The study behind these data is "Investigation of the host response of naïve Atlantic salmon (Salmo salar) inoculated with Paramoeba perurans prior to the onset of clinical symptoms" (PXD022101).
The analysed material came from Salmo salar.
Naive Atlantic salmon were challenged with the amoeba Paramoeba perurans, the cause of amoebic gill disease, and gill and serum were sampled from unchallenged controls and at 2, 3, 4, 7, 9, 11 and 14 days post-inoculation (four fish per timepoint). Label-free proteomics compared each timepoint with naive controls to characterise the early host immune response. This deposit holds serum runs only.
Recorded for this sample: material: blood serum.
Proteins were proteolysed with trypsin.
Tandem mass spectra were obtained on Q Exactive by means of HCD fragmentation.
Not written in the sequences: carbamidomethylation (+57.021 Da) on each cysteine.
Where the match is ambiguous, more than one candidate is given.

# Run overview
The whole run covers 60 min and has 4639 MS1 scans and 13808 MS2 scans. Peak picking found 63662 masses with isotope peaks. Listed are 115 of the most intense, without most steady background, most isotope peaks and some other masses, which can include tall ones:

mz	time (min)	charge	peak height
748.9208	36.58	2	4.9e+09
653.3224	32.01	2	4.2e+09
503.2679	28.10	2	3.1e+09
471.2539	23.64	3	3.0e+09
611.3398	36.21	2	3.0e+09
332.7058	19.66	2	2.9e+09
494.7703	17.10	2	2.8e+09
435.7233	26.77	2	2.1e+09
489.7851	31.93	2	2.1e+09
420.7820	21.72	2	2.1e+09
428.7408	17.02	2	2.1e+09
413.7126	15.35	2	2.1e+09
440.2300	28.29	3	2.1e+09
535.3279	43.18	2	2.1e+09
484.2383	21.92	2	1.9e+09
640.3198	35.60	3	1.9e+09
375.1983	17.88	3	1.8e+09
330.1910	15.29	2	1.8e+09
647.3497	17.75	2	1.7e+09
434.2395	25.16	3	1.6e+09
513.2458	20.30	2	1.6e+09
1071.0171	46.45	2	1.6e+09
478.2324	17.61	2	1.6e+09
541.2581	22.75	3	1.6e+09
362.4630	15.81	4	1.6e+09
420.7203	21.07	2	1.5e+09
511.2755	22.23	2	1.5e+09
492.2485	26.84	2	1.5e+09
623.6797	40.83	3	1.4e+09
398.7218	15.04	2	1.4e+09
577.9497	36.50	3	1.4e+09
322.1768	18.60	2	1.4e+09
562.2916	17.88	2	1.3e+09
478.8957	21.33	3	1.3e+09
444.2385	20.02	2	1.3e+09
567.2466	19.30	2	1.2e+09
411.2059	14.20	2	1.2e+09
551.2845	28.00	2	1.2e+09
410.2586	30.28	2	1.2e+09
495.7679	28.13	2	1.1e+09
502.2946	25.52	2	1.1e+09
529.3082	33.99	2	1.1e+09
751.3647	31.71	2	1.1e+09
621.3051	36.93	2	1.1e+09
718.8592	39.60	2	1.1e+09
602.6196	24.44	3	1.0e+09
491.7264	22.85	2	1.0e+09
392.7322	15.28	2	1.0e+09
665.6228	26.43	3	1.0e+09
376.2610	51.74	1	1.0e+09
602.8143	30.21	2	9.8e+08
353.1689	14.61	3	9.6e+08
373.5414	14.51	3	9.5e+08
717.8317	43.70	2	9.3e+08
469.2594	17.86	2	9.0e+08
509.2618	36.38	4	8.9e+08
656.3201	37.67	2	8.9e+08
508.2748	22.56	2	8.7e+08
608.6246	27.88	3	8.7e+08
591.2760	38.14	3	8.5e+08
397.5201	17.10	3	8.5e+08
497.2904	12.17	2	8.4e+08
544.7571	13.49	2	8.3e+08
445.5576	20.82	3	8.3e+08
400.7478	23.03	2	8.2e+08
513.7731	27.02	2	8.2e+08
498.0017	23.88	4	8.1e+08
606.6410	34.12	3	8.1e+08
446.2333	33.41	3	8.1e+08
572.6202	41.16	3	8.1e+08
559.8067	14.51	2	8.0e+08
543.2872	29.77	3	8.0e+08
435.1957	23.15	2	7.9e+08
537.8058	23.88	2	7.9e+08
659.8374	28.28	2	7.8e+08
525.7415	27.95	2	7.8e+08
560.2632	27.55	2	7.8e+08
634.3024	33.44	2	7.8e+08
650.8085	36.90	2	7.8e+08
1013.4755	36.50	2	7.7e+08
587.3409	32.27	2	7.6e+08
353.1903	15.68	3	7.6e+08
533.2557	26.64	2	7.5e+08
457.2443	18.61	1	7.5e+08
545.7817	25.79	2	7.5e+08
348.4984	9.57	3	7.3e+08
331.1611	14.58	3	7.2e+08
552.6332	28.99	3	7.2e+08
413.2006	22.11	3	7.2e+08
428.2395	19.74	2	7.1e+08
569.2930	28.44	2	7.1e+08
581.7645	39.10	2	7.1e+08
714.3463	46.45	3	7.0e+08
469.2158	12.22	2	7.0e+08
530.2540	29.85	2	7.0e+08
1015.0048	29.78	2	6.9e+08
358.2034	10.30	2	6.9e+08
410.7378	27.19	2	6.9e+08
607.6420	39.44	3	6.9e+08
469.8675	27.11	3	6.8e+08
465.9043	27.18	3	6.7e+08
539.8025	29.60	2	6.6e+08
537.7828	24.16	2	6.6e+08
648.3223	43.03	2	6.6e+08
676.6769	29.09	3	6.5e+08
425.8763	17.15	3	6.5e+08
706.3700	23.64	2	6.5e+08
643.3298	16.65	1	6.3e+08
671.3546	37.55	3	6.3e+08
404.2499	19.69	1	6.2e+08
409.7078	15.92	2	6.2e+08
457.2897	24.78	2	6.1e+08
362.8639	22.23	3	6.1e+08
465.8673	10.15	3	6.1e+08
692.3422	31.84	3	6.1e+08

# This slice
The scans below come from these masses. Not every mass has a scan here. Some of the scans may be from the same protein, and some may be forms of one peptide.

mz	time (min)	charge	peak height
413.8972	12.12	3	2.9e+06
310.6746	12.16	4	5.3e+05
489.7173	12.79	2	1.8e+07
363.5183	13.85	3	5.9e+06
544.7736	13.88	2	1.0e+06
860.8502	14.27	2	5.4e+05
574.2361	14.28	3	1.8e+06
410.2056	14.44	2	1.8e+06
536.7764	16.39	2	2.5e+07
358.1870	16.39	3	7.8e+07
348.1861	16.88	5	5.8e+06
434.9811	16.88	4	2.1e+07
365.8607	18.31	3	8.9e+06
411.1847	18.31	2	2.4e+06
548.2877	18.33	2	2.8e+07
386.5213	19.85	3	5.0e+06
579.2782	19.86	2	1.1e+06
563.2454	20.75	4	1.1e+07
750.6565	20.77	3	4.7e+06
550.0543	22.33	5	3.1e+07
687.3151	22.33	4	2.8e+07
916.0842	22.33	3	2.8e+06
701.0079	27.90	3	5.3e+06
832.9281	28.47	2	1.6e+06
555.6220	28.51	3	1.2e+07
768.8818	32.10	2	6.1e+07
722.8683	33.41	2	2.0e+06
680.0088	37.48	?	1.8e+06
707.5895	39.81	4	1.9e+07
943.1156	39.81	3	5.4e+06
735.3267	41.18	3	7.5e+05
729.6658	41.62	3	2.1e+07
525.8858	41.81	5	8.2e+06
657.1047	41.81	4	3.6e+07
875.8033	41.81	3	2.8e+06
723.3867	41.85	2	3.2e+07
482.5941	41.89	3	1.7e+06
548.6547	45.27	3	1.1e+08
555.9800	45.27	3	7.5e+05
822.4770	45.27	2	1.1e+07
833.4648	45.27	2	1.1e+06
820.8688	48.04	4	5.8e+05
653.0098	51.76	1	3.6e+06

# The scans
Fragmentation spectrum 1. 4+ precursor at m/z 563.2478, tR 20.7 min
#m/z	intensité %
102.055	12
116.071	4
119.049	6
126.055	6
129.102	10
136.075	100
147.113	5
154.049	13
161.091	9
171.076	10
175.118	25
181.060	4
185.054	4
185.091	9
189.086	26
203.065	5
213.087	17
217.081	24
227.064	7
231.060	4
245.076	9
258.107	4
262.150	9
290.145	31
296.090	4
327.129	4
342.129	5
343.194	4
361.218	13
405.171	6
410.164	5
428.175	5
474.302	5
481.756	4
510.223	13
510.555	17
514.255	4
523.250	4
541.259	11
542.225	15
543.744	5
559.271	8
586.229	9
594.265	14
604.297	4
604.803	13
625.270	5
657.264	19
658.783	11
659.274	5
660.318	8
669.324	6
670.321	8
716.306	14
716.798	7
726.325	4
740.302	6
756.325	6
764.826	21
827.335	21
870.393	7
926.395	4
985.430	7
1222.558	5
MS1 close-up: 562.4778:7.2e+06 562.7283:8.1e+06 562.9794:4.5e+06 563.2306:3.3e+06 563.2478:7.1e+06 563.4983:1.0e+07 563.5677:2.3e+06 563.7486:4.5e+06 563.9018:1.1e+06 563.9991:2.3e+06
Fragment ions: 175.118 is y1 +R; 290.145 is y2 +D; 405.171 is y3 +D; 542.225 is y4 +H; 670.321 is y5 +K; 870.393 is y7 +AE; 985.430 is y8 +D; 543.744 is y9++ +T; 594.265 is y10++ +T; 658.783 is y11++ +E; 716.306 is y12++ +D; 764.826 is y13++ +P; 510.223 is y13+++; 189.086 is b2 +TS; 559.271 is b6; 171.076 is b2-H2O; 428.175 is b5-H2O; 541.259 is b6-H2O; 161.091 is a2; 185.091 is int. PD-CO; 203.065 is int. DD-CO; 213.087 is int. PD; 217.081 is int. SE; 227.064 is int. DE-H2O; 231.060 is int. DD; 245.076 is int. DE; 258.107 is int. EGA; 342.129 is int. PDE; 102.055 is imm. E; 136.075 is imm. Y; 510.555 is y13+++ M+1
Candidates:
* TSEGALYPDETTDAEKHDDR (confidence 0.99)
From: ferroxidase (cp, A0A1S3KL83)

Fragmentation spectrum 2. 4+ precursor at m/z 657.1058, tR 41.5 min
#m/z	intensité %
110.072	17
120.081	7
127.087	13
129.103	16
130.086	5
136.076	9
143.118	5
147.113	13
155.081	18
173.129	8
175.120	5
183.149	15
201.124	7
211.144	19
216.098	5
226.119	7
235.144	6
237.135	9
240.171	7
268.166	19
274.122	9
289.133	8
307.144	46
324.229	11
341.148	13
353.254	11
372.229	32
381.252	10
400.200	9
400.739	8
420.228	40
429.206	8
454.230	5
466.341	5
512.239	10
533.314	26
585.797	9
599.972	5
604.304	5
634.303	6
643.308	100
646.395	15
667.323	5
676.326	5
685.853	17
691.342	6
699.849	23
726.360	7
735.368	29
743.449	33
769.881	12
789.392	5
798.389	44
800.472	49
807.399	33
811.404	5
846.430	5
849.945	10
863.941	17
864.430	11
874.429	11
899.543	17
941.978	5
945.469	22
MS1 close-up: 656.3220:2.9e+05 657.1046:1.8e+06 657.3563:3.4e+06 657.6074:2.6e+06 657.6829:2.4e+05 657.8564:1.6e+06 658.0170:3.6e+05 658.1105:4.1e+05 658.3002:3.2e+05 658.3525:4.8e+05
Fragment ions: 147.113 is y1 +K; 307.144 is y2 +C; 420.228 is y3 +I; 533.314 is y4 +I; 646.395 is y5 +L; 743.449 is y6 +P; 372.229 is y6++; 800.472 is y7 +G; 400.739 is y7++; 899.543 is y8 +V; 400.200 is b3 +VYH; 874.429 is b7; 945.469 is b8 +A; 585.797 is b10++ +PQ; 643.308 is b11++ +D; 429.206 is b11+++; 699.849 is b12++ +I; 735.368 is b13++ +A; 807.399 is b15++ +SG; 863.941 is b16++ +L; 941.978 is b18++ +VG; 129.103 is y1-H2O; 130.086 is y1-NH3; 289.133 is y2-H2O; 634.303 is b11-H2O++; 691.342 is b12-NH3++; 726.360 is b13-H2O++; 769.881 is b14-H2O++; 798.389 is b15-H2O++; 235.144 is a2; 127.087 is int. GP-CO; 155.081 is int. GP; 183.149 is int. PL-CO; 211.144 is int. PL; 216.098 is int. ASG; 226.119 is int. PQ; 268.166 is int. GPL; 274.122 is int. IC; 324.229 is int. PLI; 341.148 is int. PQD; 381.252 is int. GPLI; 454.230 is int. PQDI; 110.072 is imm. H; 136.076 is imm. Y
Candidates:
* VYHSHLHAPQDIASGLVGPLIICK (confidence 0.99)
From: ferroxidase (cp, A0A1S3KL83)

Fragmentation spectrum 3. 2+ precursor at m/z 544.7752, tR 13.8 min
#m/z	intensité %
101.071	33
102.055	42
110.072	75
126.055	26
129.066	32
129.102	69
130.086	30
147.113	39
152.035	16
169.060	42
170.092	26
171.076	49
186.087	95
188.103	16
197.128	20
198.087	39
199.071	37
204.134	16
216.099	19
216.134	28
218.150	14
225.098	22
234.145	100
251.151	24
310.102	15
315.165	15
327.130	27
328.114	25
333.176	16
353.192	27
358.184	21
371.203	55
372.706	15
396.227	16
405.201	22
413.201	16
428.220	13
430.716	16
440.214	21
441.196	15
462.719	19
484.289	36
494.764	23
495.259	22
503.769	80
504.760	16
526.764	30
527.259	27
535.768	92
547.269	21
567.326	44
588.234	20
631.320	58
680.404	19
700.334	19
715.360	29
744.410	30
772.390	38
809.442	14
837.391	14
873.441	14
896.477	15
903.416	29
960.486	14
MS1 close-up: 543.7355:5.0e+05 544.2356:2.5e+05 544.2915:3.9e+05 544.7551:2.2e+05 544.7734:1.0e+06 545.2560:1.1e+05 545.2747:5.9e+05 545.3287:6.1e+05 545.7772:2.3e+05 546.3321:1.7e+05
Fragment ions: 147.113 is y1 +K; 234.145 is y2 +S; 371.203 is y3 +H; 484.289 is y4 +L; 631.320 is y5 +M(ox); 744.410 is y6 +I; 372.706 is y6++; 873.441 is y7 +E; 960.486 is y8 +S; 216.099 is b2 +QS; 129.102 is y1-H2O; 130.086 is y1-NH3; 216.134 is y2-H2O; 353.192 is y3-H2O; 567.326 is y5-CH4SO; 680.404 is y6-CH4SO; 428.220 is y7-H2O++; 198.087 is b2-H2O; 199.071 is b2-NH3; 327.130 is b3-H2O; 328.114 is b3-NH3; 440.214 is b4-H2O; 441.196 is b4-NH3; 588.234 is b5-NH3; 700.334 is b6-H2O; 837.391 is b7-H2O; 462.719 is b8-H2O++; 101.071 is a1; 188.103 is a2; 535.768 is p-H2O++; 225.098 is int. HS; 251.151 is int. LH; 102.055 is imm. E; 110.072 is imm. H
Candidates:
* QSEIM(ox)LHSK (confidence 0.99)
From: ferroxidase (cp, A0A1S3KL83)

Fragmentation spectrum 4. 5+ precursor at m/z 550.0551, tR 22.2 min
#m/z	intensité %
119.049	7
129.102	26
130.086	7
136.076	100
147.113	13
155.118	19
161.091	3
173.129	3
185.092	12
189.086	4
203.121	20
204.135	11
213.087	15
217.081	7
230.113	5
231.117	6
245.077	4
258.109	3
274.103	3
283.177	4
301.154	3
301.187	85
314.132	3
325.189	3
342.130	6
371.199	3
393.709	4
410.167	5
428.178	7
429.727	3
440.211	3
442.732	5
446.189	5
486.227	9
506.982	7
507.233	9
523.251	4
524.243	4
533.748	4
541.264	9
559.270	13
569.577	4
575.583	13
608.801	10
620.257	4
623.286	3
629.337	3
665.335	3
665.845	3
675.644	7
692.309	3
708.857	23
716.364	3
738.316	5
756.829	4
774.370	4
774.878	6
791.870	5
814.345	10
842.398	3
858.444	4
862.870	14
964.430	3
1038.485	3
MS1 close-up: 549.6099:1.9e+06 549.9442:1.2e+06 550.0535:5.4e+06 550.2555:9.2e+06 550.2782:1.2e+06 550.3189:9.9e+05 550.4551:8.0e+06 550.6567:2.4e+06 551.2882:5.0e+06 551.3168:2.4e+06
Compared with scan 1, this peptide measures about 496.28 Da heavier. Recurring here: that scan's b2 and b6. Shifted by that mass, divided by the ion's charge: scan 1's y4 to 1038.485 (y9 here), y9++ to 791.870 (y14++ here), y10++ to 842.398 (y15++ here), y12++ to 964.430 (y17++ here), y13+++ to 675.644 (y18+++ here).
Fragment ions: 147.113 is y1 +K; 204.135 is y2 +G; 301.187 is y3 +P; 393.709 is y7++; 301.154 is y8+++ +D; 1038.485 is y9 +H; 791.870 is y14++; 842.398 is y15++ +T; 964.430 is y17++ +DE; 675.644 is y18+++ +P; 189.086 is b2 +TS; 446.189 is b5 +EGA; 559.270 is b6 +L; 129.102 is y1-H2O; 130.086 is y1-NH3; 283.177 is y3-H2O; 428.178 is b5-H2O; 541.264 is b6-H2O; 161.091 is a2; 185.092 is int. PD-CO; 213.087 is int. PD; 217.081 is int. SE; 245.077 is int. DE; 258.109 is int. EGA; 274.103 is int. SEG; 342.130 is int. PDE; 486.227 is int. DDRV; 136.076 is imm. Y
Candidates:
* TSEGALYPDETTDAEKHDDRVDPGK (confidence 0.99)
From: ferroxidase (cp, A0A1S3KL83)

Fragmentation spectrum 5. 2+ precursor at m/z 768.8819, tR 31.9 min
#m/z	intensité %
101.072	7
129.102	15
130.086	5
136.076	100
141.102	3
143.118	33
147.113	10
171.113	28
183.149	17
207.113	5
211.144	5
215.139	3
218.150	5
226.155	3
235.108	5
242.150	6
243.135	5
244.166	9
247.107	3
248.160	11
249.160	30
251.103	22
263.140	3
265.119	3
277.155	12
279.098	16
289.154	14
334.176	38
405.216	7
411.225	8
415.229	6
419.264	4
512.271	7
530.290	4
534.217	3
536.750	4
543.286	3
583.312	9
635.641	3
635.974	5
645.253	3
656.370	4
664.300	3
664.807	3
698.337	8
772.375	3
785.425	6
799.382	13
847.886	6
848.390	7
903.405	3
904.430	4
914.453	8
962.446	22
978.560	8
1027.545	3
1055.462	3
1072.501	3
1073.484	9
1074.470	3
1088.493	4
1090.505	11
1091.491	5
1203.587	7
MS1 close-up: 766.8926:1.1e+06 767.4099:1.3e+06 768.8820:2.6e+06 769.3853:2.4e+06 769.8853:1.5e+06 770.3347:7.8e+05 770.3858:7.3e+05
Fragment ions: 147.113 is y1 +K; 248.160 is y2 +T; 411.225 is y3 +Y; 512.271 is y4 +T; 583.312 is y5 +A; 698.337 is y6 +D; 799.382 is y7 +T; 962.446 is y8 +Y; 1090.505 is y9 +Q; 1203.587 is y10 +L; 171.113 is b2 +AV; 334.176 is b3 +Y; 129.102 is y1-H2O; 130.086 is y1-NH3; 1072.501 is y9-H2O; 1073.484 is y9-NH3; 536.750 is y9-H2O++; 143.118 is a2; 242.150 is int. LQ; 247.107 is int. YT-H2O; 249.160 is int. YL-CO; 263.140 is int. VY; 265.119 is int. YT; 277.155 is int. YL; 405.216 is int. YLQ; 101.072 is imm. Q; 136.076 is imm. Y
Candidates:
* AVYLQYTDATYTK (confidence 0.99)
From: ferroxidase (cp, A0A1S3KL83)

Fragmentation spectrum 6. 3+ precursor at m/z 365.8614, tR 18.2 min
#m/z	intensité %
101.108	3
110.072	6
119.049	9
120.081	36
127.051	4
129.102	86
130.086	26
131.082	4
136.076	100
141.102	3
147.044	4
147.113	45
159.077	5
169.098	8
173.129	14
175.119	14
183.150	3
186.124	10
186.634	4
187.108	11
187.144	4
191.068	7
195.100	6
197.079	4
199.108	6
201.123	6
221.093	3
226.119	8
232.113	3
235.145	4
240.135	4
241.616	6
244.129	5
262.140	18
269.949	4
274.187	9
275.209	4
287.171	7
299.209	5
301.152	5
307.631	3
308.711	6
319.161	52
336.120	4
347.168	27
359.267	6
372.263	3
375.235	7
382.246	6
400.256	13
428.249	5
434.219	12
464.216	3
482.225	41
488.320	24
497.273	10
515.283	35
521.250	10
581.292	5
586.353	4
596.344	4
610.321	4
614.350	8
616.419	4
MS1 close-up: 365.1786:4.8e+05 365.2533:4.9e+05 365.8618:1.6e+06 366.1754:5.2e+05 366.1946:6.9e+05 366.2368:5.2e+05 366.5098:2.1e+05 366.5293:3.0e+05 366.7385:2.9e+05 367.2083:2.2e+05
Fragment ions: 147.113 is y1 +K; 262.140 is y2 +D; 319.161 is y3 +G; 482.225 is y4 +Y; 241.616 is y4++; 581.292 is y5 +V; 186.124 is b2 +KG; 287.171 is b3 +T; 400.256 is b4 +L; 515.283 is b5 +D; 614.350 is b6 +V; 129.102 is y1-H2O; 130.086 is y1-NH3; 244.129 is y2-H2O; 301.152 is y3-H2O; 464.216 is y4-H2O; 169.098 is b2-NH3; 382.246 is b4-H2O; 497.273 is b5-H2O; 596.344 is b6-H2O; 101.108 is a1; 372.263 is a4; 586.353 is a6; 131.082 is int. GT-CO; 159.077 is int. GT; 221.093 is int. YG; 336.120 is int. YGD; 136.076 is imm. Y
Candidates:
* KGTLDVYGDK (confidence 0.99)
From: ferroxidase (cp, A0A1S3KL83)

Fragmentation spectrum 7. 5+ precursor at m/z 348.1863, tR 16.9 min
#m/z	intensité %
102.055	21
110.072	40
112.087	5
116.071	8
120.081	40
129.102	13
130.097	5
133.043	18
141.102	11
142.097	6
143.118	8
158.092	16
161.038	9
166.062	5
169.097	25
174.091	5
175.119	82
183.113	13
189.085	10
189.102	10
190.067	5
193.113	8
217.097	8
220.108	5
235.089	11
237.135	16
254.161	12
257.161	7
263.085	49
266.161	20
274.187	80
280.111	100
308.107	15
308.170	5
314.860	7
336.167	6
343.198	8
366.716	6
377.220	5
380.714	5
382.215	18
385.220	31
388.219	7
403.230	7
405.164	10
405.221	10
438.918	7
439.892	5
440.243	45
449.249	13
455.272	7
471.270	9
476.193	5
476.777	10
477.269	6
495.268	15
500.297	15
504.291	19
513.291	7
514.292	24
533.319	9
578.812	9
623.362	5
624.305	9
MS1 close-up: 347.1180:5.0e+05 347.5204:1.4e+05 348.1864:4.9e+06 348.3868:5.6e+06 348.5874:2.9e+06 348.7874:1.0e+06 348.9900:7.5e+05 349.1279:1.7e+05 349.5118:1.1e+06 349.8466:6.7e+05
Fragment ions: 175.119 is y1 +R; 274.187 is y2 +V; 403.230 is y3 +E; 449.249 is y8++; 513.291 is y9++ +K; 388.219 is y10+++ +H; 477.269 is y13+++ +PAV; 308.107 is b2 +CF; 405.164 is b3 +P; 476.193 is b4 +A; 158.092 is y1-NH3; 257.161 is y2-NH3; 385.220 is y3-H2O; 193.113 is y3-H2O++; 440.243 is y8-H2O++; 504.291 is y9-H2O++; 133.043 is a1; 280.111 is a2; 141.102 is int. PA-CO; 169.097 is int. PA; 237.135 is int. VH; 254.161 is int. PR; 266.161 is int. HK; 308.170 is int. AVH; 495.268 is int. PRPSG; 533.319 is int. PAVHK; 102.055 is imm. E; 110.072 is imm. H; 112.087 is imm. R-NH3; 120.081 is imm. F
Candidates:
* CFPAVHKPRPSGEVR (confidence 0.99)
From: ferroxidase (cp, A0A1S3KL83)

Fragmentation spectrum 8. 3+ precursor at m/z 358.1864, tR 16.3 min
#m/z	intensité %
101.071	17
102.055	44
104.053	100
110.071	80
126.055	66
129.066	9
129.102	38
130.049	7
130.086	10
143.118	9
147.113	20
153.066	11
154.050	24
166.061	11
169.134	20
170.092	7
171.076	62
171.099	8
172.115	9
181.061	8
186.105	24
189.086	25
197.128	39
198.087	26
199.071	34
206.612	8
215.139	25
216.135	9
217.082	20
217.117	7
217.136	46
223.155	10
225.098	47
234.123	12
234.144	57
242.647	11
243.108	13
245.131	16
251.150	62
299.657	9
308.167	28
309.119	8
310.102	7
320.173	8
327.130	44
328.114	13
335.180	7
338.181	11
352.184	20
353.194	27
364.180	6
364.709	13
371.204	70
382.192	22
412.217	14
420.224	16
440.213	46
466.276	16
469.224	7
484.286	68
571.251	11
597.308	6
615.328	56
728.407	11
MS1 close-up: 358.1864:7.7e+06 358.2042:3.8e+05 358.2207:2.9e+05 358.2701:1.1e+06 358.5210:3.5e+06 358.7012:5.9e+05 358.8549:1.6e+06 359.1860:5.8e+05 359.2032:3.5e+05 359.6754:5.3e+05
Compared with scan 3, the neutral mass is about 16.00 Da lighter. Shared peaks include scan 3's y1, y2, y3 and y4. Shifted by that mass, divided by the ion's charge: scan 3's y5 to 615.328, y6 to 728.407, y6++ to 364.709.
Fragment ions: 147.113 is y1 +K; 234.144 is y2 +S; 371.204 is y3 +H; 186.105 is y3++; 484.286 is y4 +L; 242.647 is y4++; 615.328 is y5 +M; 308.167 is y5++; 728.407 is y6 +I; 364.709 is y6++; 129.102 is y1-H2O; 130.086 is y1-NH3; 216.135 is y2-H2O; 217.117 is y2-NH3; 353.194 is y3-H2O; 466.276 is y4-H2O; 299.657 is y5-NH3++; 420.224 is y7-H2O++; 198.087 is b2-H2O; 199.071 is b2-NH3; 327.130 is b3-H2O; 328.114 is b3-NH3; 440.213 is b4-H2O; 571.251 is b5-H2O; 101.071 is a1; 352.184 is p-H2O+++; 189.086 is int. SE-CO; 217.082 is int. SE; 217.136 is int. IM-CO; 223.155 is int. LH-CO; 225.098 is int. HS; 245.131 is int. IM; 251.150 is int. LH; 320.173 is int. LHS-H2O; 338.181 is int. LHS; 382.192 is int. MLH; 469.224 is int. MLHS; 102.055 is imm. E; 104.053 is imm. M; 110.071 is imm. H
Candidates:
* QSEIMLHSK (confidence 0.99)
From: ferroxidase (cp, A0A1S3KL83)

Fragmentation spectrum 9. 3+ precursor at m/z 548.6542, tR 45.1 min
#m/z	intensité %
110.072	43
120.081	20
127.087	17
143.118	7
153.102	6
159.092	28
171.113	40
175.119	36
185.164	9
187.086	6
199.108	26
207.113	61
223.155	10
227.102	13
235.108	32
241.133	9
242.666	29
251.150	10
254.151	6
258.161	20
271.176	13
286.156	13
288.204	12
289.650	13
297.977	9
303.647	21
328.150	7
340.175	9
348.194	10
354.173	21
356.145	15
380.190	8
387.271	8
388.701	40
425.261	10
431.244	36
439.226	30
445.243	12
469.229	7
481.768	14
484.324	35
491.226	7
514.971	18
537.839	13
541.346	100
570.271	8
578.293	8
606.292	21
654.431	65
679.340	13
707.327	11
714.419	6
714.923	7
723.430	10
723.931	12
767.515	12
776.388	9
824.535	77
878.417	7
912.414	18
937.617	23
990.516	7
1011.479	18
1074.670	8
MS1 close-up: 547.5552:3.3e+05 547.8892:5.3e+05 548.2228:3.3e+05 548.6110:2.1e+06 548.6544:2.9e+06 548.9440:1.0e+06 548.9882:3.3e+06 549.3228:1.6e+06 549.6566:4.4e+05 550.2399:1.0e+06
Fragment ions: 175.119 is y1 +R; 288.204 is y2 +I; 387.271 is y3 +V; 484.324 is y4 +P; 242.666 is y4++; 541.346 is y5 +G; 271.176 is y5++; 654.431 is y6 +L; 767.515 is y7 +I; 824.535 is y8 +G; 937.617 is y9 +L; 1074.670 is y10 +H; 537.839 is y10++; 723.430 is y13++ +EEL; 514.971 is y14+++ +P; 199.108 is b2 +TP; 328.150 is b3 +E; 570.271 is b5 +EL; 707.327 is b6 +H; 354.173 is b6++; 439.226 is b8++ +LG; 990.516 is b9 +I; 714.419 is y13-H2O++; 714.923 is y13-NH3++; 171.113 is a2; 679.340 is a6; 223.155 is int. LH-CO; 227.102 is int. PE; 251.150 is int. LH; 254.151 is int. GPV; 356.145 is int. PEE; 380.190 is int. ELH; 469.229 is int. PEEL; 606.292 is int. PEELH; 110.072 is imm. H; 723.931 is y13++ M+1
Candidates:
* TPEELHLGILGPVIR (confidence 0.99)
From: ferroxidase (cp, A0A1S3KL83)
Probable second peptide in the scan: SFLVWVNEEDHLR [z=3] - 235.108 is b2; 348.194 is b3; 425.261 is y3; 912.414 is y7; 1011.479 is y8

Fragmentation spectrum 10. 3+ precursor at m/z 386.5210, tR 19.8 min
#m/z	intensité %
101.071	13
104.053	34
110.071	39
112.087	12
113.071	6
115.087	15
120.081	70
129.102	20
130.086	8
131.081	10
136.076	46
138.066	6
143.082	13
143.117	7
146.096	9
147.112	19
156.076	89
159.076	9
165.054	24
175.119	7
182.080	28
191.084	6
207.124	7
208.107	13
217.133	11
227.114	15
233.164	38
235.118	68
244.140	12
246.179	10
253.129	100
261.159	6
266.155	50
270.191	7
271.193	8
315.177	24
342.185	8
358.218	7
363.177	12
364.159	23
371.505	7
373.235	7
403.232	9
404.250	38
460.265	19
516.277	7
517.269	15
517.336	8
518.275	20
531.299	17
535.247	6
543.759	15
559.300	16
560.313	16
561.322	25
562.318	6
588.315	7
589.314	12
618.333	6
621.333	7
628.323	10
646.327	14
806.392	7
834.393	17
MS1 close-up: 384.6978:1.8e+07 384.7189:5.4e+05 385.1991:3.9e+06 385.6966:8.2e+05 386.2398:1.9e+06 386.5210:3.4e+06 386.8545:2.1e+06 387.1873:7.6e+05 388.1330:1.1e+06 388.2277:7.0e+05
Fragment ions: 156.076 is y1 +H; 253.129 is y2 +P; 543.759 is y9++; 159.076 is b2 +AS; 315.177 is b3 +R; 559.300 is b5 +PF; 646.327 is b6 +S; 138.066 is y1-H2O; 235.118 is y2-H2O; 363.177 is y3-H2O; 364.159 is y3-NH3; 535.247 is y9-NH3++; 628.323 is b6-H2O; 131.081 is a2; 531.299 is a5; 618.333 is a6; 101.071 is imm. Q; 104.053 is imm. M; 110.071 is imm. H; 112.087 is imm. R-NH3; 120.081 is imm. F
Candidates:
* ASRPFSMQPH (confidence 0.99)
From: ferroxidase (cp, A0A1S3KL83)

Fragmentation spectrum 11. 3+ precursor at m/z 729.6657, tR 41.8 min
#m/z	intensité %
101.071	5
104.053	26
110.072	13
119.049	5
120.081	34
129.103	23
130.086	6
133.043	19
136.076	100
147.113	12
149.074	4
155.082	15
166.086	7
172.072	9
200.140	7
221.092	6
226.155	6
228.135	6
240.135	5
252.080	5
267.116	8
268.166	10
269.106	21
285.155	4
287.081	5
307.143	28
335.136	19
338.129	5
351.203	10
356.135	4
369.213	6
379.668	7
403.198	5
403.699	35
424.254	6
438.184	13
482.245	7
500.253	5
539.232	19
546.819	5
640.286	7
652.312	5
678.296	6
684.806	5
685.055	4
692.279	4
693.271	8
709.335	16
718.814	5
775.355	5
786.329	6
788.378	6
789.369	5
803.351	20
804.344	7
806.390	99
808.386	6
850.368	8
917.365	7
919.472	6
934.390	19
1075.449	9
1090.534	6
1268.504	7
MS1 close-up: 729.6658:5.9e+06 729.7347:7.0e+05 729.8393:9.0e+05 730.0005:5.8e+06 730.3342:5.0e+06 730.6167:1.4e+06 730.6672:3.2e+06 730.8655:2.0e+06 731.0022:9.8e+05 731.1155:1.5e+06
Fragment ions: 147.113 is y1 +K; 307.143 is y2 +C; 438.184 is y3 +M; 539.232 is y4 +T; 652.312 is y5 +L; 709.335 is y6 +G; 806.390 is y7 +P; 403.699 is y7++; 919.472 is y8 +L; 1090.534 is y10 +GN; 269.106 is b2 +MH; 356.135 is b3 +S; 640.286 is b6 +ING; 803.351 is b7 +Y; 934.390 is b8 +M; 1268.504 is b11 +YGN; 129.103 is y1-H2O; 130.086 is y1-NH3; 788.378 is y7-H2O; 789.369 is y7-NH3; 338.129 is b3-H2O; 786.329 is b7-NH3; 917.365 is b8-NH3; 775.355 is a7; 155.082 is int. PG; 172.072 is int. NG; 200.140 is int. IN-CO; 221.092 is int. GY; 228.135 is int. IN; 268.166 is int. LPG; 285.155 is int. ING; 335.136 is int. NGY; 369.213 is int. PGLT; 403.198 is int. GLTM; 500.253 is int. PGLTM; 104.053 is imm. M; 110.072 is imm. H; 133.043 is imm. C(cam); 136.076 is imm. Y
Candidates:
* MHSINGYMYGNLPGLTMCK (confidence 0.99)
From: ferroxidase (cp, A0A1S3KL83)

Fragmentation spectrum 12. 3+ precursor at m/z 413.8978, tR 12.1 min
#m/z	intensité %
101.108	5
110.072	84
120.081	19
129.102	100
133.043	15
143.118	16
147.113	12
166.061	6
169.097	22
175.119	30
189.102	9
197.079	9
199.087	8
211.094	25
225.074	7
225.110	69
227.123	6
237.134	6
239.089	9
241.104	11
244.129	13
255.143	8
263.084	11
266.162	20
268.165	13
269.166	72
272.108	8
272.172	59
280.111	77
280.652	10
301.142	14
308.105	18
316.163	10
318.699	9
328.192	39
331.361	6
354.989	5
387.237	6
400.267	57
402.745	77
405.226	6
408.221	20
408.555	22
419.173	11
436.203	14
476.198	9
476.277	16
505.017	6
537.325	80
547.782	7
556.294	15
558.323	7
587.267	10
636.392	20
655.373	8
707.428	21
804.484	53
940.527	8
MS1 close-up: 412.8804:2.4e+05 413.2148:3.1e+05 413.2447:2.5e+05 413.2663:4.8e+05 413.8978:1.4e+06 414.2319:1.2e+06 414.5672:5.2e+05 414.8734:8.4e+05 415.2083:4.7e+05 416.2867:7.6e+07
Fragment ions: 175.119 is y1 +R; 272.172 is y2 +P; 400.267 is y3 +K; 537.325 is y4 +H; 269.166 is y4++; 636.392 is y5 +V; 318.699 is y5++; 707.428 is y6 +A; 804.484 is y7 +P; 402.745 is y7++; 476.277 is y8++ +F; 556.294 is y9++ +C; 436.203 is b3 +KCF; 255.143 is y2-NH3; 547.782 is y9-NH3++; 272.108 is b2-NH3; 419.173 is b3-NH3; 587.267 is b5-NH3; 101.108 is a1; 408.221 is p-NH3+++; 169.097 is int. PA; 237.134 is int. VH; 266.162 is int. HK; 268.165 is int. PAV; 280.111 is int. CF-CO; 308.105 is int. CF; 316.163 is int. FPA; 405.226 is int. PAVH; 476.198 is int. CFPA; 110.072 is imm. H; 120.081 is imm. F; 133.043 is imm. C(cam); 408.555 is p-NH3+++ M+1
Candidates:
* KCFPAVHKPR (confidence 0.99)
From: ferroxidase (cp, A0A1S3KL83)

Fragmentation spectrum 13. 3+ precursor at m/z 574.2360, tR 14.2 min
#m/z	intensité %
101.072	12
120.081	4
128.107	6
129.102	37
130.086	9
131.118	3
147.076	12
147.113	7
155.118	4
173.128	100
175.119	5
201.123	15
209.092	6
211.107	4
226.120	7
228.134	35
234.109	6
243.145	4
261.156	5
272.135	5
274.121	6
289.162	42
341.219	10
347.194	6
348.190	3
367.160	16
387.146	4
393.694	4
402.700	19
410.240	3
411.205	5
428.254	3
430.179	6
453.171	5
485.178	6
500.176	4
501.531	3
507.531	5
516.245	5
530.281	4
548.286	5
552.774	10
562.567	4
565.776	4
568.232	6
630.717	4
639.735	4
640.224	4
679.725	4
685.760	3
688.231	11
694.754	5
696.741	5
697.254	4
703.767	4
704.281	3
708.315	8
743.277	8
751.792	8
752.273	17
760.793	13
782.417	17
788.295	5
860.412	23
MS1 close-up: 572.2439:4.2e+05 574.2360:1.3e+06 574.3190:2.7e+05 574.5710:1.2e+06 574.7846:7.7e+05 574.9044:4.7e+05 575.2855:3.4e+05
Fragment ions: 147.113 is y1 +K; 261.156 is y2 +N; 348.190 is y3 +S; 453.171 is y7++; 639.735 is y10++ +EDE; 703.767 is y11++ +K; 760.793 is y12++ +N; 507.531 is y12+++; 201.123 is b2 +TV; 485.178 is b8++; 129.102 is y1-H2O; 130.086 is y1-NH3; 243.145 is y2-H2O; 630.717 is y10-H2O++; 694.754 is y11-H2O++; 751.792 is y12-H2O++; 752.273 is y12-NH3++; 173.128 is a2; 568.232 is p-H2O+++; 101.072 is imm. Q; 120.081 is imm. F
Candidates:
* TVNKEDEDFQESNK and a calcium ion in place of two protons (+37.947 Da), position not fixed by the fragments (confidence 0.90)
From: ferroxidase (cp, A0A1S3KL83)

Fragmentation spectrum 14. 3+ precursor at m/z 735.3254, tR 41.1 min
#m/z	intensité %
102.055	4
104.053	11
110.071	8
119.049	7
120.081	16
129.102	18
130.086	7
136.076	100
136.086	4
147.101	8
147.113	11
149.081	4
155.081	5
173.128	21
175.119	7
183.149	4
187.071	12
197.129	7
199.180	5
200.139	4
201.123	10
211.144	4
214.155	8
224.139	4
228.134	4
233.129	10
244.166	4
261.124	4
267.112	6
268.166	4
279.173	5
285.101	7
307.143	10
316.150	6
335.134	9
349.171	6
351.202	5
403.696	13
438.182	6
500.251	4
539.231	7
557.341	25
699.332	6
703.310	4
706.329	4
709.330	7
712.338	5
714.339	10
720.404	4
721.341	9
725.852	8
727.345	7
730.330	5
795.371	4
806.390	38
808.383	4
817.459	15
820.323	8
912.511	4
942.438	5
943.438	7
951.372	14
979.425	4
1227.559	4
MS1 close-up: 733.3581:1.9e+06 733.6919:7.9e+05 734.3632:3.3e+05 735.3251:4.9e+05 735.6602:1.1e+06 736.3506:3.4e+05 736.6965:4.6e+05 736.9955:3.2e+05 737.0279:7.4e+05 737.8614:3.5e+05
Compared with scan 11, this peptide measures about 16.98 Da heavier. The peaks in common include scan 11's y1, y2, y3, y4, y6, y7 and y7++. Shifted by that mass: scan 11's b7 to 820.323, b8 to 951.372.
Fragment ions: 147.113 is y1 +K; 307.143 is y2 +C; 438.182 is y3 +M; 539.231 is y4 +T; 709.330 is y6 +GL; 806.390 is y7 +P; 403.696 is y7++; 285.101 is b2 +M(ox)H; 820.323 is b7; 951.372 is b8 +M; 129.102 is y1-H2O; 130.086 is y1-NH3; 155.081 is int. PG; 173.128 is int. SI-CO; 183.149 is int. LP-CO; 200.139 is int. NL-CO; 201.123 is int. SI; 211.144 is int. LP; 228.134 is int. NL; 268.166 is int. LPG; 316.150 is int. SIN(deam); 335.134 is int. YGN; 500.251 is int. PGLTM; 104.053 is imm. M; 110.071 is imm. H; 136.076 is imm. Y
Candidates:
* M(ox)HSIN(deam)GYMYGNLPGLTMCK (confidence 0.90)
From: ferroxidase (cp, A0A1S3KL83)

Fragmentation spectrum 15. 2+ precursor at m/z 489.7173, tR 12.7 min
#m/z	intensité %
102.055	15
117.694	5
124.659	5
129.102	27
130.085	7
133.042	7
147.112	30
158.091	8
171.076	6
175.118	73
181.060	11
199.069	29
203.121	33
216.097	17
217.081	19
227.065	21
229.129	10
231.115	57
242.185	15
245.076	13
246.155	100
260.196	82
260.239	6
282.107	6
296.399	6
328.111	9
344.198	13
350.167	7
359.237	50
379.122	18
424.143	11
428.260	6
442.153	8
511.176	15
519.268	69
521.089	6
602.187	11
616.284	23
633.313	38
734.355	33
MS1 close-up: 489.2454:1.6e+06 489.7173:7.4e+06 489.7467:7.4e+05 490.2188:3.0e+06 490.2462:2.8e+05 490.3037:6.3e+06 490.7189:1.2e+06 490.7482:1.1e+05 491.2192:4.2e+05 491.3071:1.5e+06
Fragment ions: 175.118 is y1 +R; 246.155 is y2 +A; 359.237 is y3 +L; 519.268 is y4 +C; 633.313 is y5 +N; 734.355 is y6 +T; 245.076 is b2 +ED; 158.091 is y1-NH3; 229.129 is y2-NH3; 616.284 is y5-NH3; 227.065 is b2-H2O; 328.111 is b3-H2O; 442.153 is b4-H2O; 602.187 is b5-H2O; 102.055 is a1; 217.081 is a2; 216.097 is int. TN; 133.042 is imm. C(cam)
Candidates:
* EDTNCLAR (confidence 0.99)
From: ferroxidase (cp, A0A1S3KL83)

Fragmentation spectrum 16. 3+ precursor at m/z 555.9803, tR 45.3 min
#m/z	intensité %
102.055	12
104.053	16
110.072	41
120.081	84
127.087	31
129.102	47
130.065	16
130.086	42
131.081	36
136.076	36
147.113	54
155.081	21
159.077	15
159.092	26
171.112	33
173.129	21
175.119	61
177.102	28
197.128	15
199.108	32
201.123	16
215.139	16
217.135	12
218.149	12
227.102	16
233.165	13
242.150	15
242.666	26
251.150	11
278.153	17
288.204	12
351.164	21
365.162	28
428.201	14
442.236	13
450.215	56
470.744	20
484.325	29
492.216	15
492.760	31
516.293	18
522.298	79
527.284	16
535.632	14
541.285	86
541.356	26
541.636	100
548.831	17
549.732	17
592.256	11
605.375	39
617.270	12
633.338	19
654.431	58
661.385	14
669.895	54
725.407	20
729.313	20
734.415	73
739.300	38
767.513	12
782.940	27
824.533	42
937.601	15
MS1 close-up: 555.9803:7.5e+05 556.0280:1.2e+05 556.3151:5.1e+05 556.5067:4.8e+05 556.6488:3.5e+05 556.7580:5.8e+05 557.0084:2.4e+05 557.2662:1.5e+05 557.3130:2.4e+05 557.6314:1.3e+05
Compared with scan 9, this peptide measures about 21.98 Da heavier. The peaks in common include that scan's y2, y4, y4++, y5, y6, y7, y8 and y9. Moved by the same mass, divided by the ion's charge: that scan's b5 to 592.256, b6 to 729.313, b6++ to 365.162, b8++ to 450.215, y13++ to 734.415.
Fragment ions: 175.119 is y1 +R; 288.204 is y2 +I; 484.325 is y4 +PV; 242.666 is y4++; 541.356 is y5 +G; 654.431 is y6 +L; 767.513 is y7 +I; 824.533 is y8 +G; 937.601 is y9 +L; 669.895 is y12++ +E(na)LH; 734.415 is y13++ +E; 782.940 is y14++ +P; 522.298 is y14+++; 199.108 is b2 +TP; 592.256 is b5 +EE(na)L; 729.313 is b6 +H; 365.162 is b6++; 450.215 is b8++ +LG; 661.385 is y12-NH3++; 725.407 is y13-H2O++; 171.112 is a2; 102.055 is imm. E; 110.072 is imm. H
Candidates:
* TPEELHLGILGPVIR with a sodium ion in place of a proton (+21.982 Da) (unlocalised) (confidence 0.90)
From: ferroxidase (cp, A0A1S3KL83)

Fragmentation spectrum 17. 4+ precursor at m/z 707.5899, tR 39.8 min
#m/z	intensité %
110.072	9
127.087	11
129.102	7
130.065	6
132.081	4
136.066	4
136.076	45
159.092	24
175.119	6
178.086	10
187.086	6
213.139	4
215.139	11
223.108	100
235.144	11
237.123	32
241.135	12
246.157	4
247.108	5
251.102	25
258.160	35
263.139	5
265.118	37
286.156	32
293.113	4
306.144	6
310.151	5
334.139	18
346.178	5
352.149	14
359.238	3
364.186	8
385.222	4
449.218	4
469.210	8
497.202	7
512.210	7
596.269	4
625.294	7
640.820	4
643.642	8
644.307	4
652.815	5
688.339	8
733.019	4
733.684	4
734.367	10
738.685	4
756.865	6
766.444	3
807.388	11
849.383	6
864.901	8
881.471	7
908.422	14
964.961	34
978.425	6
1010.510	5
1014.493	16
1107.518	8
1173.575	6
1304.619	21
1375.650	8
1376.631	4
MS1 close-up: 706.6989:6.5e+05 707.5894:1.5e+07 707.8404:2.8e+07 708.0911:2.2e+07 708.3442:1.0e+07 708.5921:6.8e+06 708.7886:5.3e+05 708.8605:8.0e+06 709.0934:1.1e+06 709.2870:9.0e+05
Compared with scan 15, this peptide measures about 1848.91 Da heavier. Shared peaks include that scan's y1, y2, y3 and y6.
Fragment ions: 175.119 is y1 +R; 246.157 is y2 +A; 359.238 is y3 +L; 734.367 is y6 +TNC; 849.383 is y7 +D; 978.425 is y8 +E; 1304.619 is y11 +PTK; 652.815 is y11++; 1375.650 is y12 +A; 688.339 is y12++; 756.865 is y13++ +H; 807.388 is y14++ +T; 864.901 is y15++ +D; 908.422 is y16++ +S; 964.961 is y17++ +L; 643.642 is y17+++; 1014.493 is y18++ +V; 1107.518 is y19++ +W; 738.685 is y19+++; 251.102 is b2 +SY; 352.149 is b3 +T; 644.307 is y11-NH3++; 334.139 is b3-H2O; 497.202 is b4-H2O; 596.269 is b5-H2O; 223.108 is a2; 235.144 is int. YV-CO; 237.123 is int. YT-CO; 247.108 is int. YT-H2O; 258.160 is int. VW-CO; 263.139 is int. YV; 265.118 is int. YT; 286.156 is int. VW; 310.151 is int. THA; 346.178 is int. TYV-H2O; 364.186 is int. TYV; 385.222 is int. VWV; 449.218 is int. YVW; 110.072 is imm. H; 136.076 is imm. Y; 159.092 is imm. W
Candidates:
* SYTYVWVLSDTHAPTKEDTNCLAR (confidence 0.99)
From: ferroxidase (cp, A0A1S3KL83)
Probable second peptide in the scan: EIYEDTYTLLR [z=2] - 766.444 is y6; 881.471 is y7; 1010.510 is y8; 1173.575 is y9

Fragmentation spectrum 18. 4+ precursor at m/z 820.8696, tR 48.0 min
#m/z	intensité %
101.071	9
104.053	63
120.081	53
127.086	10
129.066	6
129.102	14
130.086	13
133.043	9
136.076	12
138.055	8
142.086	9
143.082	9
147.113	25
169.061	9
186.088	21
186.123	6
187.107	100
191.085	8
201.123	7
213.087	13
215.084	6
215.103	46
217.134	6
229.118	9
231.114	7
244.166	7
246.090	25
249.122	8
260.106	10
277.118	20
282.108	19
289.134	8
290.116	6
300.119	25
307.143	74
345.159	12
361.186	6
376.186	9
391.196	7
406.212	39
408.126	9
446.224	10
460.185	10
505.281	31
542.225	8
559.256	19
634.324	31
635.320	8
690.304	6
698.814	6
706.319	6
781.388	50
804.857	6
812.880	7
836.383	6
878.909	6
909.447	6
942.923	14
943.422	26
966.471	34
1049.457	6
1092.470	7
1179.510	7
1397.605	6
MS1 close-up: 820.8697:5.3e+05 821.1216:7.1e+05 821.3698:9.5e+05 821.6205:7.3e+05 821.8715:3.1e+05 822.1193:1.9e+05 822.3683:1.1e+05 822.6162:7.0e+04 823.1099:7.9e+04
Fragment ions: 147.113 is y1 +K; 307.143 is y2 +C; 406.212 is y3 +V; 505.281 is y4 +V; 634.324 is y5 +E; 781.388 is y6 +F; 391.196 is y6++; 909.447 is y7 +Q; 966.471 is y8 +G; 698.814 is y12++; 215.103 is b2 +DV; 460.185 is b4 +MN; 559.256 is b5 +V; 706.319 is b6 +F; 812.880 is b14++; 942.923 is b16++ +ME; 1092.470 is b19++ +PDS; 129.102 is y1-H2O; 130.086 is y1-NH3; 289.134 is y2-H2O; 290.116 is y2-NH3; 446.224 is y7-H2O++; 690.304 is y12-NH3++; 542.225 is b5-NH3; 187.107 is a2; 186.088 is int. GQ; 201.123 is int. IS; 213.087 is int. PD; 229.118 is int. EV; 231.114 is int. VM; 246.090 is int. MN; 249.122 is int. FE-CO; 260.106 is int. VC; 277.118 is int. FE; 282.108 is int. PDS-H2O; 300.119 is int. PDS; 345.159 is int. VMN; 361.186 is int. NVF; 376.186 is int. FEV; 408.126 is int. M(ox)ME; 101.071 is imm. Q; 104.053 is imm. M; 120.081 is imm. F; 133.043 is imm. C(cam); 943.422 is b16++ M+1
Candidates:
* DVMNVFPHISHTVM(ox)MEPDSMGQFEVVCK (confidence 0.90)
* DVMNVFPHISHTVMM(ox)EPDSMGQFEVVCK (confidence 0.10)
From: ferroxidase (cp, A0A1S3KL83)

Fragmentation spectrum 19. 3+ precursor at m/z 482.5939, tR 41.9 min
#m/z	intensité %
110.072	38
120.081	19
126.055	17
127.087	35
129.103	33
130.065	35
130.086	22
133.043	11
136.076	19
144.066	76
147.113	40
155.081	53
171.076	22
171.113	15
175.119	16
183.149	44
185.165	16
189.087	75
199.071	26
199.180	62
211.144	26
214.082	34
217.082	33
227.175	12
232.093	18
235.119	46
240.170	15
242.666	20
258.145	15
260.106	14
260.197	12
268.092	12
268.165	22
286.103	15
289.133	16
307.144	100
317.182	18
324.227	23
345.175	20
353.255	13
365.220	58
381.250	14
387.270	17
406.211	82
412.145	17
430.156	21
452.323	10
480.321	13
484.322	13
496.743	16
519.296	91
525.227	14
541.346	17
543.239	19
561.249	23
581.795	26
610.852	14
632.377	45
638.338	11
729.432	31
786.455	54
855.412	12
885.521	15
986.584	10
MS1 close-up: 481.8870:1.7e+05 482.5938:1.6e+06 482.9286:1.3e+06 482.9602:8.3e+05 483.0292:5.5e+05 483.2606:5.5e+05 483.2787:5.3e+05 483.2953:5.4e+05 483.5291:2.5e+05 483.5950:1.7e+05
Fragment ions: 147.113 is y1 +K; 307.144 is y2 +C; 406.211 is y3 +V; 519.296 is y4 +L; 632.377 is y5 +L; 729.432 is y6 +P; 365.220 is y6++; 786.455 is y7 +G; 885.521 is y8 +V; 217.082 is b2 +DT; 561.249 is b6; 129.103 is y1-H2O; 130.086 is y1-NH3; 289.133 is y2-H2O; 199.071 is b2-H2O; 286.103 is b3-H2O; 430.156 is b5-H2O; 543.239 is b6-H2O; 189.087 is a2; 127.087 is int. GP-CO; 155.081 is int. GP; 171.113 is int. GL; 183.149 is int. PL-CO; 199.180 is int. LL-CO; 211.144 is int. PL; 214.082 is int. SSG-H2O; 227.175 is int. LL; 232.093 is int. SSG; 258.145 is int. SGL; 260.106 is int. VC; 268.165 is int. GPL; 324.227 is int. PLL; 345.175 is int. SSGL; 381.250 is int. GPLL; 133.043 is imm. C(cam)
Candidates:
* DTSSGLVGPLLVCK (confidence 0.99)
From: ferroxidase (cp, A0A1S3KL83)

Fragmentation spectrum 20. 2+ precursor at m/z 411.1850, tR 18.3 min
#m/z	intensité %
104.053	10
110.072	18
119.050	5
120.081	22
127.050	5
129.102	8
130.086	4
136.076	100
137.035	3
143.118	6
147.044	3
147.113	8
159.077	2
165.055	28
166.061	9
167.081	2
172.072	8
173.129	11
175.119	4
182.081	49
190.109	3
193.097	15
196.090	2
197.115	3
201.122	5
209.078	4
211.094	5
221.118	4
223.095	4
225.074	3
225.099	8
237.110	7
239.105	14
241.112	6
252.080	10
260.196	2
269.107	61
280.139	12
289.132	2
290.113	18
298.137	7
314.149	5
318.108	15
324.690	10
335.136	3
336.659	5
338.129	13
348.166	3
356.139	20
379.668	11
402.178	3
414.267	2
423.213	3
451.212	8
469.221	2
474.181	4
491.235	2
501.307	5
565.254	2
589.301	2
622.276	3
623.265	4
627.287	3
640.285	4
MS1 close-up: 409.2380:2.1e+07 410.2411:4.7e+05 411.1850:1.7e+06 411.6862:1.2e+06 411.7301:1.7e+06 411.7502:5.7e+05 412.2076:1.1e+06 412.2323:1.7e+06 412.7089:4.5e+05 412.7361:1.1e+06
Compared with scan 11, the neutral mass is about 1365.62 Da lighter. Shared peaks include that scan's b2, b3 and b6.
Fragment ions: 182.081 is y1 +Y; 239.105 is y2 +G; 269.107 is b2 +MH; 356.139 is b3 +S; 469.221 is b4 +I; 640.285 is b6 +NG; 335.136 is y3-H2O; 336.659 is y6-H2O++; 338.129 is b3-H2O; 451.212 is b4-H2O; 565.254 is b5-H2O; 622.276 is b6-H2O; 623.265 is b6-NH3; 241.112 is a2; 402.178 is p-H2O++; 172.072 is int. NG; 173.129 is int. SI-CO; 201.122 is int. SI; 225.099 is int. HS; 104.053 is imm. M; 110.072 is imm. H; 136.076 is imm. Y
Candidates:
* MHSINGY (confidence 0.98)
From: ferroxidase (cp, A0A1S3KL83)

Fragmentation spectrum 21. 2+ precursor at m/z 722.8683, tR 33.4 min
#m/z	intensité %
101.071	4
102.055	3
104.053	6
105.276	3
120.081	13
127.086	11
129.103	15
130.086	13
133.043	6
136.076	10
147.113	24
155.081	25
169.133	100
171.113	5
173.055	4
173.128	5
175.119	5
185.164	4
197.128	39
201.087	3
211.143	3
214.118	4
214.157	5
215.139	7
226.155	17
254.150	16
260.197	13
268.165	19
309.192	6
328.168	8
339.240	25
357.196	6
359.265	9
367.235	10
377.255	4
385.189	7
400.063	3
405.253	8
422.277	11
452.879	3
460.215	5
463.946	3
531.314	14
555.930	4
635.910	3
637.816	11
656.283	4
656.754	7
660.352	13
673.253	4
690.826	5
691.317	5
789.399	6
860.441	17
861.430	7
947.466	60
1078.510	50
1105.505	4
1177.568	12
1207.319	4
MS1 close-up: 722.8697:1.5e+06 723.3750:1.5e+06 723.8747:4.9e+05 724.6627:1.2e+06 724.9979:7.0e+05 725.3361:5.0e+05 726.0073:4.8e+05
Fragment ions: 147.113 is y1 +K; 260.197 is y2 +I; 359.265 is y3 +V; 531.314 is y5 +GD; 660.352 is y6 +E; 789.399 is y7 +E; 860.441 is y8 +A; 947.466 is y9 +S; 1078.510 is y10 +M; 1177.568 is y11 +V; 637.816 is y12++ +P; 171.113 is b2 +LG; 268.165 is b3 +P; 367.235 is b4 +V; 129.103 is y1-H2O; 130.086 is y1-NH3; 339.240 is a4; 254.150 is int. GPV; 328.168 is int. PVM; 385.189 is int. GPVM; 102.055 is imm. E; 104.053 is imm. M
Candidates:
* LGPVMSAEEGDVIK (confidence 0.99)
From: ferroxidase (cp, A0A1S3KL83)

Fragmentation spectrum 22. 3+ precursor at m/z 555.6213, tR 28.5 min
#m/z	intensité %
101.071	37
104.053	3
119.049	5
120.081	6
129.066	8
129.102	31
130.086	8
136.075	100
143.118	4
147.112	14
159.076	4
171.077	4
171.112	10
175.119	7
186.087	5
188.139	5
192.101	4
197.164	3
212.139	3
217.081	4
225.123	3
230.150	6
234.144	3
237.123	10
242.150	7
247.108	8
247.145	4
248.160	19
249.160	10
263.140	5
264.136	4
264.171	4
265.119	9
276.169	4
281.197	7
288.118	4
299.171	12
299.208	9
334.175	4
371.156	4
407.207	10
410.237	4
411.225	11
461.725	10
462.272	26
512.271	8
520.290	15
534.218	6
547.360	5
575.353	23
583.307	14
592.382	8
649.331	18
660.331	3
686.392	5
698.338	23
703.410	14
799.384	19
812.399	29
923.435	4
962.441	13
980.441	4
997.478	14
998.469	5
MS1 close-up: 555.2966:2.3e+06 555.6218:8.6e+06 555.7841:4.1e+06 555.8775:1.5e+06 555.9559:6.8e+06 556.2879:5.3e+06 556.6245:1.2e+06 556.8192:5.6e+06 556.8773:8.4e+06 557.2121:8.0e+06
Relative to scan 5, the neutral mass is about 128.09 Da heavier. The peaks in common include scan 5's y1, y2, y3, y4, y5, y6, y7 and y8. Shifted by that mass: that scan's b2 to 299.208 (b3 here), b3 to 462.272 (b4 here).
Fragment ions: 147.112 is y1 +K; 248.160 is y2 +T; 411.225 is y3 +Y; 512.271 is y4 +T; 583.307 is y5 +A; 698.338 is y6 +D; 799.384 is y7 +T; 962.441 is y8 +Y; 299.208 is b3 +KAV; 462.272 is b4 +Y; 575.353 is b5 +L; 703.410 is b6 +Q; 129.102 is y1-H2O; 130.086 is y1-NH3; 230.150 is y2-H2O; 281.197 is b3-H2O; 686.392 is b6-NH3; 547.360 is a5; 217.081 is int. TD; 237.123 is int. YT-CO; 242.150 is int. LQ; 247.108 is int. YT-H2O; 263.140 is int. VY; 265.119 is int. YT; 288.118 is int. TDA; 334.175 is int. AVY; 101.071 is imm. Q; 136.075 is imm. Y
Candidates:
* KAVYLQYTDATYTK (confidence 0.99)
From: ferroxidase (cp, A0A1S3KL83)
Probable second peptide in the scan: LGQYEIMTR [z=2] - 171.112 is b2; 175.119 is y1; 276.169 is y2; 299.171 is b3; 407.207 is y3; 520.290 is y4; 649.331 is y5; 812.399 is y6; 997.478 is y8

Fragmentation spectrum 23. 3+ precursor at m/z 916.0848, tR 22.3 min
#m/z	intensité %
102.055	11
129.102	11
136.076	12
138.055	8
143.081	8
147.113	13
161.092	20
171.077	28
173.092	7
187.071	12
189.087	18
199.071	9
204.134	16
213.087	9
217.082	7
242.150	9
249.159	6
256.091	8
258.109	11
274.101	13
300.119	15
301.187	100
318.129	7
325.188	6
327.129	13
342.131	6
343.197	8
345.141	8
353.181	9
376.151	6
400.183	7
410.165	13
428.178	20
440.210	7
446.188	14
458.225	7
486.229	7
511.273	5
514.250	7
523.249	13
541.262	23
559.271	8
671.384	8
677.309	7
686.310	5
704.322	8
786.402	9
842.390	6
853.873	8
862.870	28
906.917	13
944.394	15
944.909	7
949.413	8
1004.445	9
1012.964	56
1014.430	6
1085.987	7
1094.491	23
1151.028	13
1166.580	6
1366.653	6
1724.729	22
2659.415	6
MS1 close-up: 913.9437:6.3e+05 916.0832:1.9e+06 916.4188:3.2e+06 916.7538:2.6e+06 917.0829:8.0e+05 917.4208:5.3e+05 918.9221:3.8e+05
The same neutral mass as scan 4, in a different charge state and at about the same time. Recurring here: that scan's b2, b5, b6, y1, y2, y3 and y15++.
Fragment ions: 147.113 is y1 +K; 204.134 is y2 +G; 301.187 is y3 +P; 671.384 is y6 +RVD; 786.402 is y7 +D; 1166.580 is y10 +KHD; 1366.653 is y12 +AE; 842.390 is y15++ +TTD; 906.917 is y16++ +E; 1012.964 is y18++ +PD; 1094.491 is y19++ +Y; 1151.028 is y20++ +L; 189.087 is b2 +TS; 318.129 is b3 +E; 446.188 is b5 +GA; 559.271 is b6 +L; 129.102 is y1-H2O; 1004.445 is y18-NH3++; 1085.987 is y19-NH3++; 171.077 is b2-H2O; 300.119 is b3-H2O; 428.178 is b5-H2O; 541.262 is b6-H2O; 704.322 is b7-H2O; 161.092 is a2; 187.071 is int. EG; 199.071 is int. SE-H2O; 213.087 is int. PD; 217.082 is int. SE; 242.150 is int. GAL; 256.091 is int. SEG-H2O; 258.109 is int. EGA; 274.101 is int. SEG; 342.131 is int. PDE; 345.141 is int. SEGA; 376.151 is int. YPD; 486.229 is int. DDRV; 102.055 is imm. E; 136.076 is imm. Y
Candidates:
* TSEGALYPDETTDAEKHDDRVDPGK (confidence 0.99)
From: ferroxidase (cp, A0A1S3KL83)

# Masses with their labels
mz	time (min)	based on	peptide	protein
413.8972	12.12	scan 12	KCFPAVHKPR	ferroxidase (A0A1S3KL83)
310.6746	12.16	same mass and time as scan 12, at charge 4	KCFPAVHKPR	ferroxidase (A0A1S3KL83)
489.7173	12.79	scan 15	EDTNCLAR	ferroxidase (A0A1S3KL83)
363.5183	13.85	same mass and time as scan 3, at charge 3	QSEIM(ox)LHSK	ferroxidase (A0A1S3KL83)
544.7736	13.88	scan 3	QSEIM(ox)LHSK	ferroxidase (A0A1S3KL83)
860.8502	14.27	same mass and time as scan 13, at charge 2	TVNKEDEDFQESNK with a calcium ion in place of two protons (+37.947 Da); the site is not settled	ferroxidase (A0A1S3KL83)
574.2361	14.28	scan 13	TVNKEDEDFQESNK with a calcium ion in place of two protons (+37.947 Da) (unlocalised)	ferroxidase (A0A1S3KL83)
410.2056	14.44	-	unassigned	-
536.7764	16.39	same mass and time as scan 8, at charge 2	QSEIMLHSK	ferroxidase (A0A1S3KL83)
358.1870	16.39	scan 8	QSEIMLHSK	ferroxidase (A0A1S3KL83)
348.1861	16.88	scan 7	CFPAVHKPRPSGEVR	ferroxidase (A0A1S3KL83)
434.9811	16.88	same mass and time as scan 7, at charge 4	CFPAVHKPRPSGEVR	ferroxidase (A0A1S3KL83)
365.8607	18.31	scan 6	KGTLDVYGDK	ferroxidase (A0A1S3KL83)
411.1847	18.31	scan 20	MHSINGY	ferroxidase (A0A1S3KL83)
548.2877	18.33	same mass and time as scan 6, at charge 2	KGTLDVYGDK	ferroxidase (A0A1S3KL83)
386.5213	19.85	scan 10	ASRPFSMQPH	ferroxidase (A0A1S3KL83)
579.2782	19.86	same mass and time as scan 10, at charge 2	ASRPFSMQPH	ferroxidase (A0A1S3KL83)
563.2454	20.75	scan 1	TSEGALYPDETTDAEKHDDR	ferroxidase (A0A1S3KL83)
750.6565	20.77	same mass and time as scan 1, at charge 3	TSEGALYPDETTDAEKHDDR	ferroxidase (A0A1S3KL83)
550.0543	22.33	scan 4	TSEGALYPDETTDAEKHDDRVDPGK	ferroxidase (A0A1S3KL83)
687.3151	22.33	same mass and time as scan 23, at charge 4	TSEGALYPDETTDAEKHDDRVDPGK	ferroxidase (A0A1S3KL83)
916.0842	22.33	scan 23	TSEGALYPDETTDAEKHDDRVDPGK	ferroxidase (A0A1S3KL83)
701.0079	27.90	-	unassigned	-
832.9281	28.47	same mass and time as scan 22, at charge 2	KAVYLQYTDATYTK	ferroxidase (A0A1S3KL83)
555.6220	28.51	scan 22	KAVYLQYTDATYTK	ferroxidase (A0A1S3KL83)
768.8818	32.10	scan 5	AVYLQYTDATYTK	ferroxidase (A0A1S3KL83)
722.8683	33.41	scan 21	LGPVMSAEEGDVIK	ferroxidase (A0A1S3KL83)
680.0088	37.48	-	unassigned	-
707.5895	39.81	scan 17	SYTYVWVLSDTHAPTKEDTNCLAR	ferroxidase (A0A1S3KL83)
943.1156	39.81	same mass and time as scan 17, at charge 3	SYTYVWVLSDTHAPTKEDTNCLAR	ferroxidase (A0A1S3KL83)
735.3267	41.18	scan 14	M(ox)HSIN(deam)GYMYGNLPGLTMCK	ferroxidase (A0A1S3KL83)
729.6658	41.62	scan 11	MHSINGYMYGNLPGLTMCK	ferroxidase (A0A1S3KL83)
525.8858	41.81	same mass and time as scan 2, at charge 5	VYHSHLHAPQDIASGLVGPLIICK	ferroxidase (A0A1S3KL83)
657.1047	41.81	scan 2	VYHSHLHAPQDIASGLVGPLIICK	ferroxidase (A0A1S3KL83)
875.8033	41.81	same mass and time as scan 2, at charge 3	VYHSHLHAPQDIASGLVGPLIICK	ferroxidase (A0A1S3KL83)
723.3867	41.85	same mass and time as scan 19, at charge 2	DTSSGLVGPLLVCK	ferroxidase (A0A1S3KL83)
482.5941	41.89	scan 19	DTSSGLVGPLLVCK	ferroxidase (A0A1S3KL83)
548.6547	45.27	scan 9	TPEELHLGILGPVIR	ferroxidase (A0A1S3KL83)
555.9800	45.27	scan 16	TPEELHLGILGPVIR + a sodium ion in place of a proton (+21.982 Da) (site open)	ferroxidase (A0A1S3KL83)
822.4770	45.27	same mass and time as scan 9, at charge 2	TPEELHLGILGPVIR	ferroxidase (A0A1S3KL83)
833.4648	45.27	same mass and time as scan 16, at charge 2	TPEELHLGILGPVIR, carrying a sodium ion in place of a proton (+21.982 Da) at an undetermined site	ferroxidase (A0A1S3KL83)
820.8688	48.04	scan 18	DVMNVFPHISHTVM(ox)MEPDSMGQFEVVCK (site uncertain)	ferroxidase (A0A1S3KL83)
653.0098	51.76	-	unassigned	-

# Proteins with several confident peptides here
- Scans 1, 2, 3, 4, 5, 6, 7, 8, 9, 10, 11, 12, 13, 14, 15, 16, 17, 18, 19, 20, 21, 22 and 23: 19 peptides of ferroxidase (cp, A0A1S3KL83). These scans cover residues 72-85, 96-109, 132-214, 400-415, 482-496, 511-520, 603-616, 660-692, 727-754 and 778-786 of its 1122 residues.